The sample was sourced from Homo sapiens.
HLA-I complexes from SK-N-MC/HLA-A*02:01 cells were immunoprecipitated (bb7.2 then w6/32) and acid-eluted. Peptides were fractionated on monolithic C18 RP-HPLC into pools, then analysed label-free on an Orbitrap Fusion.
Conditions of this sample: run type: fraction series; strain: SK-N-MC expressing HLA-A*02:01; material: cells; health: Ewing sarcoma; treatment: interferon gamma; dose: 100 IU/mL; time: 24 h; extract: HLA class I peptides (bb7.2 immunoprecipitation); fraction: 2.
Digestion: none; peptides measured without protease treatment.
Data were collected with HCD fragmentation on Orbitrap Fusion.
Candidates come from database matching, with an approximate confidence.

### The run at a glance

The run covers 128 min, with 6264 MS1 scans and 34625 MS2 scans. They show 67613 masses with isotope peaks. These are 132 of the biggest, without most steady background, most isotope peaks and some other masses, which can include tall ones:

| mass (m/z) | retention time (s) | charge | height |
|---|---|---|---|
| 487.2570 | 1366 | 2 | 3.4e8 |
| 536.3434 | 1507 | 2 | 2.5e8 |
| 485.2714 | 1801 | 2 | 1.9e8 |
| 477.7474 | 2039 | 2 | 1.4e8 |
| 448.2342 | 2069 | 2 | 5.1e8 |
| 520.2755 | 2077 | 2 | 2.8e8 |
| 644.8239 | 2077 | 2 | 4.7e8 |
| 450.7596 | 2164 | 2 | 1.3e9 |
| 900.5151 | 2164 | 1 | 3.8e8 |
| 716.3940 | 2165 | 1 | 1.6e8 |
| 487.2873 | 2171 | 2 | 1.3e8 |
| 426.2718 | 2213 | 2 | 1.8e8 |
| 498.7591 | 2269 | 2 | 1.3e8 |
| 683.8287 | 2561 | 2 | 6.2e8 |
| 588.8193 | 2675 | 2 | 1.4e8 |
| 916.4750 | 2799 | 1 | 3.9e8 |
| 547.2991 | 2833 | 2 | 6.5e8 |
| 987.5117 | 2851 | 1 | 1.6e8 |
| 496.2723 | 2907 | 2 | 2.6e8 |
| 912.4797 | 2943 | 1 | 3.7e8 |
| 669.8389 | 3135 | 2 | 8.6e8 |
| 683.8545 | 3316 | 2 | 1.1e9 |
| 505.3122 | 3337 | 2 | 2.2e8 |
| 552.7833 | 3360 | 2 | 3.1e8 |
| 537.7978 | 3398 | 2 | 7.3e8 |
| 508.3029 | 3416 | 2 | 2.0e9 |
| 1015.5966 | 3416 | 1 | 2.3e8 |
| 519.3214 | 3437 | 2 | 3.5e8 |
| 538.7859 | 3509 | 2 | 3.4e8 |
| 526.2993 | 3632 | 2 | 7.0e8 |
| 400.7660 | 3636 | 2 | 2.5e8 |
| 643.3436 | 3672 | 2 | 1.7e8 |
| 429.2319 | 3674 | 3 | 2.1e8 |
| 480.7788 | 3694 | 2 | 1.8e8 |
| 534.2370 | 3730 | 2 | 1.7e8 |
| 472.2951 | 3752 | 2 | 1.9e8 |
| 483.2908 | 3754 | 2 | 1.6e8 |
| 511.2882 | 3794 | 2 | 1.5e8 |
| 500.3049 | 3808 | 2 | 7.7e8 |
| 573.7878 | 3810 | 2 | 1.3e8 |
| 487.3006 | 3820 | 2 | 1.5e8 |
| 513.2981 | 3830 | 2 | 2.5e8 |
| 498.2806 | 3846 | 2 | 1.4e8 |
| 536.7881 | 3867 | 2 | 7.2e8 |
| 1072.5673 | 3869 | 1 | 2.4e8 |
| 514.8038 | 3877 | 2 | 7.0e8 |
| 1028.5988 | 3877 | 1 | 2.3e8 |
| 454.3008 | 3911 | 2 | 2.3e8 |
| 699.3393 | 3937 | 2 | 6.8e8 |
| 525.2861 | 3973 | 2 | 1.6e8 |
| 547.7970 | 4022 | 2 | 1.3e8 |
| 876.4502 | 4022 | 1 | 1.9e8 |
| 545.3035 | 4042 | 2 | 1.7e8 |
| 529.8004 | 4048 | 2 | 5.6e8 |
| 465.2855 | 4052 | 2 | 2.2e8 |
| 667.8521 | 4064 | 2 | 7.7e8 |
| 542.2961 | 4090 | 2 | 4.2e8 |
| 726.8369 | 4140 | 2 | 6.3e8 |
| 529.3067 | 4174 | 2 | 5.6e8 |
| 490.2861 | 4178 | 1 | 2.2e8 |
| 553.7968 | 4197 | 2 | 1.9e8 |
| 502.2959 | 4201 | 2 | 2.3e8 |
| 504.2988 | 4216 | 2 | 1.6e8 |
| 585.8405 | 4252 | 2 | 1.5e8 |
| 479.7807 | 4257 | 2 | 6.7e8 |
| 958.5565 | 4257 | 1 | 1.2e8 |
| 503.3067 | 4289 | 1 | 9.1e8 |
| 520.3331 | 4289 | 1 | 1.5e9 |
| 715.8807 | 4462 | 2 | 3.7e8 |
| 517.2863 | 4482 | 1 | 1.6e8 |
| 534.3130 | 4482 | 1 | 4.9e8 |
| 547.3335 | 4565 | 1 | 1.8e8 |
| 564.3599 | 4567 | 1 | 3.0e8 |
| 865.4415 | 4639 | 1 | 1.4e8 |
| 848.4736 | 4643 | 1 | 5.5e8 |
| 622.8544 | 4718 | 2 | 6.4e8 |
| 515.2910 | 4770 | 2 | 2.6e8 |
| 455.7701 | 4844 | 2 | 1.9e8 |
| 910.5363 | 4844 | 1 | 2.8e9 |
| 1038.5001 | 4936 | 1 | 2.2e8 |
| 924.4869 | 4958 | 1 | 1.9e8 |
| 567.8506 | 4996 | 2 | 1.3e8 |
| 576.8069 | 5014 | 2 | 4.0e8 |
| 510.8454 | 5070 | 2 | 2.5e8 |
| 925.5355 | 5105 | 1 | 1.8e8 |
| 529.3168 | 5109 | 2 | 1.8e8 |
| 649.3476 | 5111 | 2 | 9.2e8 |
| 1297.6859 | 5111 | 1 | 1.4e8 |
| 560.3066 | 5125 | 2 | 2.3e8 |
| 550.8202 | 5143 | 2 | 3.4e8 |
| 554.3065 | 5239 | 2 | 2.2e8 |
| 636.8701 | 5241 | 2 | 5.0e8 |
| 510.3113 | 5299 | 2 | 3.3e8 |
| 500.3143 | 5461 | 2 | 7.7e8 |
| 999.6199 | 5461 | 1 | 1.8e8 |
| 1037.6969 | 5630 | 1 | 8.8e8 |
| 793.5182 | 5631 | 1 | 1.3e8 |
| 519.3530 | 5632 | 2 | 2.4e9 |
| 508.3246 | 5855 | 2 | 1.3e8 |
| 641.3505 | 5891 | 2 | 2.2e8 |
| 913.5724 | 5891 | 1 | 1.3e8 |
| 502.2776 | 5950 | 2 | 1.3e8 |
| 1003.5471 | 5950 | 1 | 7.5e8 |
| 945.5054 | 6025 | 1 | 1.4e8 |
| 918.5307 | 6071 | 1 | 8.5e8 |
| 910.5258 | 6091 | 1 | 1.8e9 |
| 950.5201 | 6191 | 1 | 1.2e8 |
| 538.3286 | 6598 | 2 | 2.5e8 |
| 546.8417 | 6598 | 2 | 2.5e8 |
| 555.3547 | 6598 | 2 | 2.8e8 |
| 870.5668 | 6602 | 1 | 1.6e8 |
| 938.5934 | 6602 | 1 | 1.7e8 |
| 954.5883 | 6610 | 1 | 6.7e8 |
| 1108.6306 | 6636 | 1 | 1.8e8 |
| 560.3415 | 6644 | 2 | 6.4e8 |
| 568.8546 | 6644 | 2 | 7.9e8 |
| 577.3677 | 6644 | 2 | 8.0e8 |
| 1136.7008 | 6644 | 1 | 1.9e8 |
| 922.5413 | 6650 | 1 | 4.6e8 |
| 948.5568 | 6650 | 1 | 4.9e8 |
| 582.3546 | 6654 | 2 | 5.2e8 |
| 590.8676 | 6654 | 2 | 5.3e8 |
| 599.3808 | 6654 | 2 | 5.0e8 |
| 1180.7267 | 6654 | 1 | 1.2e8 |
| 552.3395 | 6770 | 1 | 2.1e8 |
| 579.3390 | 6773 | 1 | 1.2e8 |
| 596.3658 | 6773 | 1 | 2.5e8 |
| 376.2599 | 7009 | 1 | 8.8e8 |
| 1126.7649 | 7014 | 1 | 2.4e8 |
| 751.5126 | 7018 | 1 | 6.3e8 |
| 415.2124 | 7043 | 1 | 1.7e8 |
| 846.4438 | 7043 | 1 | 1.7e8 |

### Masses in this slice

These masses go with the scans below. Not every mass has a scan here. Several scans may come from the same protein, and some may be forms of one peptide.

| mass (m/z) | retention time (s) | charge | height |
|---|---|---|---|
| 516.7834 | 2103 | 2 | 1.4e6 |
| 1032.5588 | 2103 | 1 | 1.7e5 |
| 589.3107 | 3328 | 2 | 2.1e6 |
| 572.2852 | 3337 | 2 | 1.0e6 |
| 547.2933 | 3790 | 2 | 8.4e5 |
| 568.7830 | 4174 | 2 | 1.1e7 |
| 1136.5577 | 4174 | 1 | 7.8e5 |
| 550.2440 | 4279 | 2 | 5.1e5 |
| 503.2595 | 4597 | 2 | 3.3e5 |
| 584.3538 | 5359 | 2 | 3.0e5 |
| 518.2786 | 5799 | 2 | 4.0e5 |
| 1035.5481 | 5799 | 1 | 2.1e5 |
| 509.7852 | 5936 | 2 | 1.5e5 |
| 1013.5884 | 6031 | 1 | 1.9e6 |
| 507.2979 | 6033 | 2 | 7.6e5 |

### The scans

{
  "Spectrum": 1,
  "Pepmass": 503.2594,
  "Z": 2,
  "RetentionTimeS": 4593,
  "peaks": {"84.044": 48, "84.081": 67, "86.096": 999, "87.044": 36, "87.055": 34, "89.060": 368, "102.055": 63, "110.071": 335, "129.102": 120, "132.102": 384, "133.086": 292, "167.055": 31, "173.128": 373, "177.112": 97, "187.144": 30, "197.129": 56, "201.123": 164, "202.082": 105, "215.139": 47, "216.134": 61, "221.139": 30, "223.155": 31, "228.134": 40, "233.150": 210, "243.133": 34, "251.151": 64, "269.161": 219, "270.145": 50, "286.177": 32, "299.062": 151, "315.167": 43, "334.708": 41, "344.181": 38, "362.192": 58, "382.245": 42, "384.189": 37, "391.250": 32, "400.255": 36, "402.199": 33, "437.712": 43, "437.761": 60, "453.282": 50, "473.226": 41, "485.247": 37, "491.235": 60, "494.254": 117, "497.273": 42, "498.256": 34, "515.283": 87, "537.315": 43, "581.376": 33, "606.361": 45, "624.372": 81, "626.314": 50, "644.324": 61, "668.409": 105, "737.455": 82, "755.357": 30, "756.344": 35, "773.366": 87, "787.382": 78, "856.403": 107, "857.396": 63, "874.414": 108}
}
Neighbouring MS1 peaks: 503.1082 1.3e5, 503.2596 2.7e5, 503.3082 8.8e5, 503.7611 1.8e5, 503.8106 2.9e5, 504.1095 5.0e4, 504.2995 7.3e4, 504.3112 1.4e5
Marked peaks:
m/z 132.10: y1 +L
m/z 233.15: y2 +T
m/z 362.19: y3 +E
m/z 491.24: y4 +E
m/z 201.12: b2 +SL
m/z 402.20: b4 +SN
m/z 515.28: b5 +L
m/z 644.32: b6 +E
m/z 773.37: b7 +E
m/z 874.41: b8 +T
m/z 215.14: y2-H2O
m/z 344.18: y3-H2O
m/z 473.23: y4-H2O
m/z 787.38: y7-H2O
m/z 270.15: b3-H2O
m/z 384.19: b4-H2O
m/z 497.27: b5-H2O
m/z 498.26: b5-NH3
m/z 626.31: b6-H2O
m/z 755.36: b7-H2O
m/z 756.34: b7-NH3
m/z 856.40: b8-H2O
m/z 857.40: b8-NH3
m/z 173.13: a2
m/z 494.25: precursor-H2O^2
m/z 202.08: internal SN
m/z 228.13: internal NL
m/z 243.13: internal LE
m/z 315.17: internal LSN
m/z 84.04: imm(E-H2O)
m/z 86.10: imm(L/I)
m/z 87.06: imm(N)
m/z 102.06: imm(E)
Suggested sequence: SLSNLEETL, 99%
Source protein: Protein O-mannose kinase (POMK, Q9H5K3)

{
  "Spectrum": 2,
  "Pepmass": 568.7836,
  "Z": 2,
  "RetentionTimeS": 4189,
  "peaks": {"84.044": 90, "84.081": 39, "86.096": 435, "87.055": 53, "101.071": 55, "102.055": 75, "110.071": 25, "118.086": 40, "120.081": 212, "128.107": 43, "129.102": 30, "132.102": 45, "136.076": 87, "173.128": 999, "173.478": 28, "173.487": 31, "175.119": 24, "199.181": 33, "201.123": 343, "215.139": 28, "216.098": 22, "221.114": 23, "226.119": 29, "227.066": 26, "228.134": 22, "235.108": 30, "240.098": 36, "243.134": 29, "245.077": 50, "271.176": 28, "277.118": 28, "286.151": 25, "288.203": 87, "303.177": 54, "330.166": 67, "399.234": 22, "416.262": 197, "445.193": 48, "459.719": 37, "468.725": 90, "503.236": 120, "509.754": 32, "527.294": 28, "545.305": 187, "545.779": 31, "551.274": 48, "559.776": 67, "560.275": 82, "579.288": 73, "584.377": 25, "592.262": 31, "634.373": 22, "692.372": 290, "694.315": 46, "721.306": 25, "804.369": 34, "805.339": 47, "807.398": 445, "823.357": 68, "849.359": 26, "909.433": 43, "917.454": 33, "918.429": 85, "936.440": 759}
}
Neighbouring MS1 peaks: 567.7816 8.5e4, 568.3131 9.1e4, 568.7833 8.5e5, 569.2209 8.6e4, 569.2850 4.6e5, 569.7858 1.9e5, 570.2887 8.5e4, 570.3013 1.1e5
Marked peaks:
m/z 132.10: y1 +L
m/z 288.20: y2 +R
m/z 416.26: y3 +Q
m/z 545.31: y4 +E
m/z 692.37: y5 +F
m/z 807.40: y6 +D
m/z 936.44: y7 +E
m/z 468.73: y7^2
m/z 201.12: b2 +SL
m/z 330.17: b3 +E
m/z 445.19: b4 +D
m/z 592.26: b5 +F
m/z 721.31: b6 +E
m/z 849.36: b7 +Q
m/z 503.24: b8^2 +R
m/z 271.18: y2-NH3
m/z 399.23: y3-NH3
m/z 527.29: y4-H2O
m/z 918.43: y7-H2O
m/z 459.72: y7-H2O^2
m/z 173.13: a2
m/z 559.78: precursor-H2O^2
m/z 560.28: precursor-NH3^2
m/z 215.14: internal LE-CO
m/z 227.07: internal ED-H2O
m/z 243.13: internal LE
m/z 245.08: internal ED
m/z 277.12: internal FE
m/z 84.04: imm(E-H2O)
m/z 86.10: imm(L/I)
m/z 101.07: imm(Q)
m/z 102.06: imm(E)
m/z 120.08: imm(F)
Suggested sequence: SLEDFEQRL, 99%
Source protein: Nuclear distribution protein nudE homolog 1 (NDE1, Q9NXR1) (or a close relative)

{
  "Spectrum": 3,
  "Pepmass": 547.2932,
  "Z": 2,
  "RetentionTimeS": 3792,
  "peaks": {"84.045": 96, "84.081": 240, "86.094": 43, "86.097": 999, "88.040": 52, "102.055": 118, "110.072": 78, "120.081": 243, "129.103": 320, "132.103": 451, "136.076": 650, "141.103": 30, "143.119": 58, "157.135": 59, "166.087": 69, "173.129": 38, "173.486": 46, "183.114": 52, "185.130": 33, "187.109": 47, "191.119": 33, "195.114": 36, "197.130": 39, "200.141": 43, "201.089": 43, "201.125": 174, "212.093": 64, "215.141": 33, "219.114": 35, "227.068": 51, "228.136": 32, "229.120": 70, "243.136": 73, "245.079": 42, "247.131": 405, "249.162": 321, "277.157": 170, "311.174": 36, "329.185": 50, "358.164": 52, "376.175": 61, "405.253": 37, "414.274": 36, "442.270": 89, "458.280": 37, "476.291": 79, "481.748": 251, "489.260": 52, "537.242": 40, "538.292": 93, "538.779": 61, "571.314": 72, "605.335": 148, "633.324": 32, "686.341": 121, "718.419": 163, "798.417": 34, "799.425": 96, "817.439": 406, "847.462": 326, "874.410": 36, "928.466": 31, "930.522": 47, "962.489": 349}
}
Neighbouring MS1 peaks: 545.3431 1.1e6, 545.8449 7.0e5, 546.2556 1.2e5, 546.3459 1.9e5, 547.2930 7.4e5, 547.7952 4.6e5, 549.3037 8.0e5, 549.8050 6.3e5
Marked peaks:
m/z 132.10: y1 +L
m/z 247.13: y2 +D
m/z 376.18: y3 +E
m/z 489.26: y4 +I
m/z 817.44: y7 +KAE
m/z 930.52: y8 +L
m/z 277.16: b2 +YL
m/z 405.25: b3 +K
m/z 476.29: b4 +A
m/z 605.34: b5 +E
m/z 718.42: b6 +I
m/z 847.46: b7 +E
m/z 962.49: b8 +D
m/z 481.75: b8^2
m/z 229.12: y2-H2O
m/z 358.16: y3-H2O
m/z 799.43: y7-H2O
m/z 458.28: b4-H2O
m/z 249.16: a2
m/z 538.29: precursor-H2O^2
m/z 538.78: precursor-NH3^2
m/z 200.14: internal KA
m/z 201.09: internal AE
m/z 215.14: internal EI-CO
m/z 227.07: internal ED-H2O
m/z 243.14: internal EI
m/z 245.08: internal ED
m/z 311.17: internal KAE-H2O
m/z 329.19: internal KAE
m/z 442.27: internal LKAE
m/z 84.05: imm(E-H2O)
m/z 84.08: imm(K-NH3)
m/z 86.10: imm(L/I)
m/z 88.04: imm(D)
m/z 102.06: imm(E)
m/z 136.08: imm(Y)
Suggested sequence: YLKAEIEDL, 99%
Source protein: Transcription factor E2F5 (E2F5, Q15329)

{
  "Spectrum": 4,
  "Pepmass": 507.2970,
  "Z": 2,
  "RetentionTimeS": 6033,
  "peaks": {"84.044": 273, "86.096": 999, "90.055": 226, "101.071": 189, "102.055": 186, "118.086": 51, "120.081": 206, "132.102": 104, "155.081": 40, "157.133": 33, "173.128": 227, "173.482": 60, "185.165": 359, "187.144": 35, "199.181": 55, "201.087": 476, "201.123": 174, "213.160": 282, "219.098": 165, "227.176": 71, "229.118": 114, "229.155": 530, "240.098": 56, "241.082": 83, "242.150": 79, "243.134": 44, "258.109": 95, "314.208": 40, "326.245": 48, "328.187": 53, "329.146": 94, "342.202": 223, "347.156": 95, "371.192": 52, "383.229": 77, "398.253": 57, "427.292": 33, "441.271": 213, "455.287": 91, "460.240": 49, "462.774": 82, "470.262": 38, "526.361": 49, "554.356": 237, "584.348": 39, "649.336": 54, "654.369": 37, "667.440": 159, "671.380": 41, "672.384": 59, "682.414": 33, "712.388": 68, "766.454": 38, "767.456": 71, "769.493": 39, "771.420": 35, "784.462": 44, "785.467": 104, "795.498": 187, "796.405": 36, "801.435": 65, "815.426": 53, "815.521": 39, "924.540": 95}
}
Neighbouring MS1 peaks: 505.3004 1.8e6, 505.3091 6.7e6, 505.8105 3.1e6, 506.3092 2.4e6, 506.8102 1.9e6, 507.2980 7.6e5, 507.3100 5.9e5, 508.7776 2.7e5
Marked peaks:
m/z 90.06: y1 +A
m/z 219.10: y2 +E
m/z 347.16: y3 +Q
m/z 460.24: y4 +L
m/z 801.44: y7 +LDL
m/z 213.16: b2 +VI
m/z 326.25: b3 +L
m/z 441.27: b4 +D
m/z 554.36: b5 +L
m/z 667.44: b6 +L
m/z 795.50: b7 +Q
m/z 924.54: b8 +E
m/z 201.09: y2-H2O
m/z 329.15: y3-H2O
m/z 185.17: a2
m/z 526.36: a5
m/z 199.18: internal IL-CO
m/z 201.12: internal LD-CO
m/z 227.18: internal IL
m/z 229.12: internal LD
m/z 240.10: internal QE-H2O
m/z 242.15: internal LQ
m/z 258.11: internal QE
m/z 342.20: internal ILD
m/z 371.19: internal LQE
m/z 455.29: internal ILDL
m/z 470.26: internal DLLQ
m/z 84.04: imm(E-H2O)
m/z 86.10: imm(L/I)
m/z 101.07: imm(Q)
m/z 102.06: imm(E)
Suggested sequence: VILDLLQEA, 99%
Source protein: tRNA N6-adenosine threonylcarbamoyltransferase (OSGEP, Q9NPF4)

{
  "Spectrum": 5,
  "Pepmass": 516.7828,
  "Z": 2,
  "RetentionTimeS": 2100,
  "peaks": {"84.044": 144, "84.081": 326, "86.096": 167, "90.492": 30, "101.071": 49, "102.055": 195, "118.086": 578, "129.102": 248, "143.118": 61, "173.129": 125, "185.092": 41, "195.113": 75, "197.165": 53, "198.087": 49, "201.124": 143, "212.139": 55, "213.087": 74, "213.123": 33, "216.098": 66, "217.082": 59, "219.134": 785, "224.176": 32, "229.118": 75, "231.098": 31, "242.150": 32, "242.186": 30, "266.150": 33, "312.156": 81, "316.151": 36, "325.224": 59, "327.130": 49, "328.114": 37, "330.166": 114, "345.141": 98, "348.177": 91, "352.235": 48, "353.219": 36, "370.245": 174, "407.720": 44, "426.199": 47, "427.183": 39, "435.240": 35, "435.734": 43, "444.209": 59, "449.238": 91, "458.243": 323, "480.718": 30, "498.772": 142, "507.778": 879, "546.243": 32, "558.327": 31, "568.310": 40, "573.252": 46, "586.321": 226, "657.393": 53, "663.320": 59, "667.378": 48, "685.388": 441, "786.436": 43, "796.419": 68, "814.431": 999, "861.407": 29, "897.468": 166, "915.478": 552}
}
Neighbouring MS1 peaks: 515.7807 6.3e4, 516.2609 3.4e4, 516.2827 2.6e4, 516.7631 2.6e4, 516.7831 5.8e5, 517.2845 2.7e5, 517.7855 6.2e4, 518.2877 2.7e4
Marked peaks:
m/z 118.09: y1 +V
m/z 219.13: y2 +T
m/z 348.18: y3 +E
m/z 663.32: y6 +SEV
m/z 242.19: b2 +KI
m/z 370.25: b3 +Q
m/z 586.32: b5 +SE
m/z 685.39: b6 +V
m/z 814.43: b7 +E
m/z 407.72: b7^2
m/z 915.48: b8 +T
m/z 458.24: b8^2
m/z 201.12: y2-H2O
m/z 330.17: y3-H2O
m/z 224.18: b2-H2O
m/z 352.24: b3-H2O
m/z 353.22: b3-NH3
m/z 568.31: b5-H2O
m/z 667.38: b6-H2O
m/z 796.42: b7-H2O
m/z 897.47: b8-H2O
m/z 449.24: b8-H2O^2
m/z 558.33: a5
m/z 657.39: a6
m/z 786.44: a7
m/z 507.78: precursor-H2O^2
m/z 198.09: internal QS-H2O
m/z 213.09: internal ET-H2O
m/z 216.10: internal QS
m/z 217.08: internal SE
m/z 229.12: internal EV
m/z 231.10: internal ET
m/z 242.15: internal IQ
m/z 316.15: internal SEV
m/z 327.13: internal QSE-H2O
m/z 345.14: internal QSE
m/z 444.21: internal QSEV
m/z 84.04: imm(E-H2O)
m/z 84.08: imm(K-NH3)
m/z 86.10: imm(L/I)
m/z 101.07: imm(Q)
m/z 102.06: imm(E)
Suggested sequence: KIQSEVETV, 99%
Source protein: Zinc finger protein 234 (ZNF234, Q14588)

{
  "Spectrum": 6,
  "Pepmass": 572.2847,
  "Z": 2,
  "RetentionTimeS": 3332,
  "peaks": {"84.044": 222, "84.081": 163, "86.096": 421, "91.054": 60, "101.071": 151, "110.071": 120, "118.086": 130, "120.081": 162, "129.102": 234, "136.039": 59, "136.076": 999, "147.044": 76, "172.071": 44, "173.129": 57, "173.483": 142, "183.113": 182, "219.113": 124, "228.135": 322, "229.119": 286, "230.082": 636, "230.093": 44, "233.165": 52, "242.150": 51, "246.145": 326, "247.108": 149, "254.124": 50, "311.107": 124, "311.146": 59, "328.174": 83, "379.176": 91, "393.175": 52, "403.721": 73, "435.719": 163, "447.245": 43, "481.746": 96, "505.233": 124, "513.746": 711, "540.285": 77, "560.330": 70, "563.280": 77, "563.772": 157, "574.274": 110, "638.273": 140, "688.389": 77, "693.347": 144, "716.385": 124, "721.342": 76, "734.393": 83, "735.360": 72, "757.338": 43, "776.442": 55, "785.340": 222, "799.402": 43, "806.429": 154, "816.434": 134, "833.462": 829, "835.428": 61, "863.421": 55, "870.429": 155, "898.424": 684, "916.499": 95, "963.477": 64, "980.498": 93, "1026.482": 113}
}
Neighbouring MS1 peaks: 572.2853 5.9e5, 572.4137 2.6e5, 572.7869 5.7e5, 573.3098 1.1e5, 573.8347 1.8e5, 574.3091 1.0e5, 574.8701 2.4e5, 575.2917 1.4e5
Marked peaks:
m/z 118.09: y1 +V
m/z 246.15: y2 +Q
m/z 776.44: y6
m/z 833.46: y7 +G
m/z 980.50: y8 +M[+15.9949]
m/z 311.11: b2 +YM[+15.9949]
m/z 638.27: b5 +GNR
m/z 785.34: b6 +F
m/z 393.18: b6^2
m/z 898.42: b7 +I
m/z 1026.48: b8 +Q
m/z 513.75: b8^2
m/z 228.14: y2-H2O
m/z 229.12: y2-NH3
m/z 816.43: y7-NH3
m/z 916.50: y8-CH4SO
m/z 963.48: y8-NH3
m/z 247.11: b2-CH4SO
m/z 574.27: b5-CH4SO
m/z 721.34: b6-CH4SO
m/z 505.23: b8-NH3^2
m/z 870.43: a7
m/z 540.29: precursor-CH4SO^2
m/z 563.28: precursor-H2O^2
m/z 563.77: precursor-NH3^2
m/z 172.07: internal GN
m/z 242.15: internal IQ
m/z 328.17: internal GNR
m/z 84.04: imm(Q-NH3)
m/z 86.10: imm(L/I)
m/z 101.07: imm(Q)
m/z 120.08: imm(F)
m/z 136.08: imm(Y)
Suggested sequence: YM[+15.9949]GNRFIQV, 99%
Source protein: RNA-binding protein 12 (RBM12, Q9NTZ6)

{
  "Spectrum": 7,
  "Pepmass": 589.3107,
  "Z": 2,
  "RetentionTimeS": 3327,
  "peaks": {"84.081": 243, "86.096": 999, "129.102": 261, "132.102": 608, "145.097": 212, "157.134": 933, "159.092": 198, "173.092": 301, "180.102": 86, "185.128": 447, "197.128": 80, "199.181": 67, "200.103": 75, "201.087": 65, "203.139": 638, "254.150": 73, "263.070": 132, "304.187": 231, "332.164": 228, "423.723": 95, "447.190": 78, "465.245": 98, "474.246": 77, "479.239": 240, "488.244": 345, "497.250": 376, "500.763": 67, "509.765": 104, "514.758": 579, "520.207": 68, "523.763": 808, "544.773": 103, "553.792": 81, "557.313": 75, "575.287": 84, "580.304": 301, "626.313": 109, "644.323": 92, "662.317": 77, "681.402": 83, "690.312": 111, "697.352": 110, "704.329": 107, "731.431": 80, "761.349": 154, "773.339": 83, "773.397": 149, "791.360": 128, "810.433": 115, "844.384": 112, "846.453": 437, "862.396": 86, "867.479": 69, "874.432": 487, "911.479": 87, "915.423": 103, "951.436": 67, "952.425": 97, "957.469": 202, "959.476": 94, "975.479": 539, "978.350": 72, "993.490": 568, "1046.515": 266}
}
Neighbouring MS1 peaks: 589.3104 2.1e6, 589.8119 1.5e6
Marked peaks:
m/z 132.10: y1 +L
m/z 203.14: y2 +A
m/z 304.19: y3 +T
m/z 731.43: y7
m/z 846.45: y8 +D
m/z 993.49: y9 +M[+15.9949]
m/z 497.25: y9^2
m/z 553.79: y10^2 +L
m/z 185.13: b2 +AL
m/z 332.16: b3 +M[+15.9949]
m/z 447.19: b4 +D
m/z 575.29: b5 +K
m/z 704.33: b6 +E
m/z 761.35: b7 +G
m/z 874.43: b8 +L
m/z 975.48: b9 +T
m/z 488.24: b9^2
m/z 1046.52: b10 +A
m/z 523.76: b10^2
m/z 697.35: b7-CH4SO
m/z 810.43: b8-CH4SO
m/z 911.48: b9-CH4SO
m/z 957.47: b9-H2O
m/z 479.24: b9-H2O^2
m/z 514.76: b10-H2O^2
m/z 157.13: a2
m/z 557.31: precursor-CH4SO^2
m/z 580.30: precursor-H2O^2
m/z 145.10: internal TA-CO
m/z 173.09: internal TA
m/z 263.07: internal M[+15.9949]D
m/z 520.21: internal M[+15.9949]DKE
m/z 84.08: imm(K-NH3)
m/z 86.10: imm(L/I)
Suggested sequence: ALM[+15.9949]DKEGLTAL, 99%
Source protein: Protein TANC2 (TANC2, Q9HCD6)

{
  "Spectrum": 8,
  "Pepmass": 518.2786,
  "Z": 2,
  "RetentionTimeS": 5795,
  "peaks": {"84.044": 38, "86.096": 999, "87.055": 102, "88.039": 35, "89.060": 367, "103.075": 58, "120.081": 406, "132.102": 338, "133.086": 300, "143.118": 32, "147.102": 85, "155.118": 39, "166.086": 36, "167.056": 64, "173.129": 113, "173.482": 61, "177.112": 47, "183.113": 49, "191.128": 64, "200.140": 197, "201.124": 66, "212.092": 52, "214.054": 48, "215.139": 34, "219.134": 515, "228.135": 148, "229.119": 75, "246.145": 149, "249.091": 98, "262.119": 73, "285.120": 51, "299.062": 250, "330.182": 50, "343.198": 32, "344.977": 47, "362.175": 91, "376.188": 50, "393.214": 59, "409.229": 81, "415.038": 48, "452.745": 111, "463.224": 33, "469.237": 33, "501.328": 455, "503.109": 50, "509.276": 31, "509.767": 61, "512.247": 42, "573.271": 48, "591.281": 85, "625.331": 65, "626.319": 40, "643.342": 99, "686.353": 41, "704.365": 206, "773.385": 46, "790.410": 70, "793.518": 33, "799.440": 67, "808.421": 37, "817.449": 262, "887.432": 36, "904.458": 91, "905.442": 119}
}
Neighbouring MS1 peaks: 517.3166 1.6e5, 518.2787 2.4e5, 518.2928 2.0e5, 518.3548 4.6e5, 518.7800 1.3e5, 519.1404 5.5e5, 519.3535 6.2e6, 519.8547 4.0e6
Marked peaks:
m/z 132.10: y1 +L
m/z 246.15: y2 +N
m/z 393.21: y3 +F
m/z 808.42: y7
m/z 228.14: b2 +NL
m/z 643.34: b6
m/z 790.41: b7 +F
m/z 904.46: b8 +N
m/z 229.12: y2-NH3
m/z 376.19: y3-NH3
m/z 512.25: b5-H2O
m/z 625.33: b6-H2O
m/z 626.32: b6-NH3
m/z 773.39: b7-NH3
m/z 887.43: b8-NH3
m/z 87.06: a1
m/z 200.14: a2
m/z 509.28: precursor-H2O^2
m/z 509.77: precursor-NH3^2
m/z 215.14: internal TL
m/z 262.12: internal FN
m/z 86.10: imm(L/I)
m/z 120.08: imm(F)
Suggested sequence: NLNSTLFNL, 99%
Source protein: Coiled-coil domain-containing protein 138 (CCDC138, Q96M89)
Another precursor seems to contribute: TM[+15.9949]ITQLISL, charge 2, m/z 518.29; its peaks: y2 219.13, b2 249.09, b3 362.18, b4 463.22, b5 591.28, b6 704.37, b7 817.45

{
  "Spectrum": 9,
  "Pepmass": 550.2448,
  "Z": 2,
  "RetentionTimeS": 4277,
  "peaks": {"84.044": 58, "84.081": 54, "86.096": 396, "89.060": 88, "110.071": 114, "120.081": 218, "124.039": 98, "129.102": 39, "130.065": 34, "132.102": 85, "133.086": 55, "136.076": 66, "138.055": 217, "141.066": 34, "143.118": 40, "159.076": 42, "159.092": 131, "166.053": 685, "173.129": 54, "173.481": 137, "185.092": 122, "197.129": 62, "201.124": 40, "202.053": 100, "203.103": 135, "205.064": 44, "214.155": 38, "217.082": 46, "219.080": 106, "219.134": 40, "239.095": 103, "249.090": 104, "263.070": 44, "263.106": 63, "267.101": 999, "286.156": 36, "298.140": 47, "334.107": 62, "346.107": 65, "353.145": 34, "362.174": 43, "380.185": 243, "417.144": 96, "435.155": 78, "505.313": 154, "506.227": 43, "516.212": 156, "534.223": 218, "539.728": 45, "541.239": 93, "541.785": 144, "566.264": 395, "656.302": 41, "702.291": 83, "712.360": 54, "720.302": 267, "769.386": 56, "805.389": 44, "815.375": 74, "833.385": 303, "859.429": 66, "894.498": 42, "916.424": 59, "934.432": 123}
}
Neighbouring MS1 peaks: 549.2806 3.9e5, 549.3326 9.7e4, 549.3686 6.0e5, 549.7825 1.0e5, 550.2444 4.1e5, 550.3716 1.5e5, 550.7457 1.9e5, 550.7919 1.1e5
Marked peaks:
m/z 166.05: y1 +M[+15.9949]
m/z 267.10: y2 +T
m/z 380.19: y3 +I
m/z 566.26: y4 +W
m/z 219.08: b2 +SM
m/z 534.22: b5 +SDL
m/z 720.30: b6 +W
m/z 833.39: b7 +I
m/z 934.43: b8 +T
m/z 203.10: y2-CH4SO
m/z 249.09: y2-H2O
m/z 362.17: y3-H2O
m/z 516.21: b5-H2O
m/z 702.29: b6-H2O
m/z 815.38: b7-H2O
m/z 916.42: b8-H2O
m/z 506.23: a5
m/z 805.39: a7
m/z 541.24: precursor-H2O^2
m/z 334.11: internal MSD
m/z 86.10: imm(L/I)
m/z 159.09: imm(W)
Suggested sequence: SMSDLWITM[+15.9949], 99%
Source protein: Potassium/sodium hyperpolarization-activated cyclic nucleotide-gated channel 1 (HCN1, O60741)

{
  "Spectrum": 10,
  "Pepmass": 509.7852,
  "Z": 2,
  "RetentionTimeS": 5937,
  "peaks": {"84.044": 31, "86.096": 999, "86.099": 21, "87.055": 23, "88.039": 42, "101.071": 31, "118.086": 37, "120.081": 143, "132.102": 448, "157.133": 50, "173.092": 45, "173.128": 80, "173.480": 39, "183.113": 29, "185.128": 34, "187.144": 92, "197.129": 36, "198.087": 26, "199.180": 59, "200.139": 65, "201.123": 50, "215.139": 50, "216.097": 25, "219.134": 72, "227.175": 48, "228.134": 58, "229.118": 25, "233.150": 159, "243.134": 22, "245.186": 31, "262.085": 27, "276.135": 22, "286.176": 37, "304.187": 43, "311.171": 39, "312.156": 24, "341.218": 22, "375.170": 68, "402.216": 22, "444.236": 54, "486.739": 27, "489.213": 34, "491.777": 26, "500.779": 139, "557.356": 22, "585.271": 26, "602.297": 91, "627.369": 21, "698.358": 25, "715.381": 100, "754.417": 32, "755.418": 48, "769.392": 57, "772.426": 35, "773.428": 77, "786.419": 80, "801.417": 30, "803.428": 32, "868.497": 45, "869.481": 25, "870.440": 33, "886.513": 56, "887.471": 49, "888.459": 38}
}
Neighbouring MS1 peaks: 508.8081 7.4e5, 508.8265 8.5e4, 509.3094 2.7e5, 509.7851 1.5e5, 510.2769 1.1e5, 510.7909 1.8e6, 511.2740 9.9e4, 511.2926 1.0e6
Marked peaks:
m/z 132.10: y1 +I
m/z 233.15: y2 +T
m/z 304.19: y3 +A
m/z 228.13: b2 +NL
m/z 375.17: b3 +M[+15.9949]
m/z 489.21: b4 +N
m/z 602.30: b5 +L
m/z 715.38: b6 +I
m/z 786.42: b7 +A
m/z 887.47: b8 +T
m/z 215.14: y2-H2O
m/z 286.18: y3-H2O
m/z 627.37: y6-NH3
m/z 773.43: y7-H2O
m/z 886.51: y8-H2O
m/z 311.17: b3-CH4SO
m/z 585.27: b5-NH3
m/z 698.36: b6-NH3
m/z 769.39: b7-NH3
m/z 870.44: b8-NH3
m/z 87.06: a1
m/z 200.14: a2
m/z 500.78: precursor-H2O^2
m/z 157.13: internal IA-CO
m/z 173.09: internal AT
m/z 185.13: internal IA
m/z 199.18: internal LI-CO
m/z 227.18: internal LI
m/z 262.09: internal M[+15.9949]N
m/z 341.22: internal NLI
m/z 86.10: imm(L/I)
Suggested sequence: NLM[+15.9949]NLIATI, 98%
Source protein: Protein transport protein Sec61 subunit alpha isoform 1 (SEC61A1, P61619)

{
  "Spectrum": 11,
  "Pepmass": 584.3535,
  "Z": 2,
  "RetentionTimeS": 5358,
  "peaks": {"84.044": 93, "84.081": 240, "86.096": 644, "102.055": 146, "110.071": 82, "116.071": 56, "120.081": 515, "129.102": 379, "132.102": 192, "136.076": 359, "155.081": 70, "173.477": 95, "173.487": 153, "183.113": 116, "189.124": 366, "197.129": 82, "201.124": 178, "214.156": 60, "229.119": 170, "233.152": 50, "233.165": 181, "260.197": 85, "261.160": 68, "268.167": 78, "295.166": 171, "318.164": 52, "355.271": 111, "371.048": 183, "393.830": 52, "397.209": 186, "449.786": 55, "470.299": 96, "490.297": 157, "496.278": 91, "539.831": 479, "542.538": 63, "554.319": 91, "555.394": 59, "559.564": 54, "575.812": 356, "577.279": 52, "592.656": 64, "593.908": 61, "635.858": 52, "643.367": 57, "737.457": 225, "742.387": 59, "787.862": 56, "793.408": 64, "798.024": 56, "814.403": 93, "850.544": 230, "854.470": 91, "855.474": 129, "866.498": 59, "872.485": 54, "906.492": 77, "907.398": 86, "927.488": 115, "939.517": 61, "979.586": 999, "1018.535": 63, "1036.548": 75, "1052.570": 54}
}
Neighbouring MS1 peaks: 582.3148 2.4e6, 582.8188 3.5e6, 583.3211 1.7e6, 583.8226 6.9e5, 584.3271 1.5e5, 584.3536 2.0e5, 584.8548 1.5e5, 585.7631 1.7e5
Marked peaks:
m/z 189.12: y2 +VA
m/z 318.16: y3 +E
m/z 355.27: b3 +KLL
m/z 470.30: b4 +D
m/z 737.46: b7 +IPG
m/z 850.54: b8 +L
m/z 979.59: b9 +E
m/z 490.30: b9^2
m/z 539.83: b10^2 +V
m/z 268.17: internal IPG
m/z 397.21: internal PGLE
m/z 496.28: internal PGLEV
m/z 84.04: imm(E-H2O)
m/z 84.08: imm(K-NH3)
m/z 86.10: imm(L/I)
m/z 102.06: imm(E)
Suggested sequence: KLLDIPGLEVA, 99%
Source protein: Phosphopantothenoylcysteine decarboxylase (PPCDC, Q96CD2)

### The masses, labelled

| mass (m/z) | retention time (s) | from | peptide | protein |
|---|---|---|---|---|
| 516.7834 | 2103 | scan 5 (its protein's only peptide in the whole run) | KIQSEVETV | ZNF234 (rests on one peptide) |
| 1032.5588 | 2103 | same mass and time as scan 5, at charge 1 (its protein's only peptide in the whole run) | KIQSEVETV | ZNF234 (rests on one peptide) |
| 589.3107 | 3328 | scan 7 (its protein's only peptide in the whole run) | ALM[+15.9949]DKEGLTAL | TANC2 (rests on one peptide) |
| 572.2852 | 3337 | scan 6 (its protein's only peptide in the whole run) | YM[+15.9949]GNRFIQV | RBM12 (rests on one peptide) |
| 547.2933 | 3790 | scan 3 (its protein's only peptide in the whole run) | YLKAEIEDL | E2F5 (rests on one peptide) |
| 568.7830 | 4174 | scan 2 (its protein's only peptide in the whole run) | SLEDFEQRL | NDE1 (or a close relative) (rests on one peptide) |
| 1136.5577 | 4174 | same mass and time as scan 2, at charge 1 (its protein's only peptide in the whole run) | SLEDFEQRL | NDE1 (or a close relative) (rests on one peptide) |
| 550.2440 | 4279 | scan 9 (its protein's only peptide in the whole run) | SMSDLWITM[+15.9949] | HCN1 (rests on one peptide) |
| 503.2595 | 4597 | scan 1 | SLSNLEETL | POMK |
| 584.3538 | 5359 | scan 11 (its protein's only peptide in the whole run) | KLLDIPGLEVA | PPCDC (rests on one peptide) |
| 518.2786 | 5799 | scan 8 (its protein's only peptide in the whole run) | NLNSTLFNL | CCDC138 (rests on one peptide) |
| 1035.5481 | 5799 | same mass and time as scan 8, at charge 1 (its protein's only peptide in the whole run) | NLNSTLFNL | CCDC138 (rests on one peptide) |
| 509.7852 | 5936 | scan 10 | NLM[+15.9949]NLIATI | SEC61A1 |
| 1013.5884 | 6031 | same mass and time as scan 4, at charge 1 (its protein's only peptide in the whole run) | VILDLLQEA | OSGEP (rests on one peptide) |
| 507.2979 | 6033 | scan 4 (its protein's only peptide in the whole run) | VILDLLQEA | OSGEP (rests on one peptide) |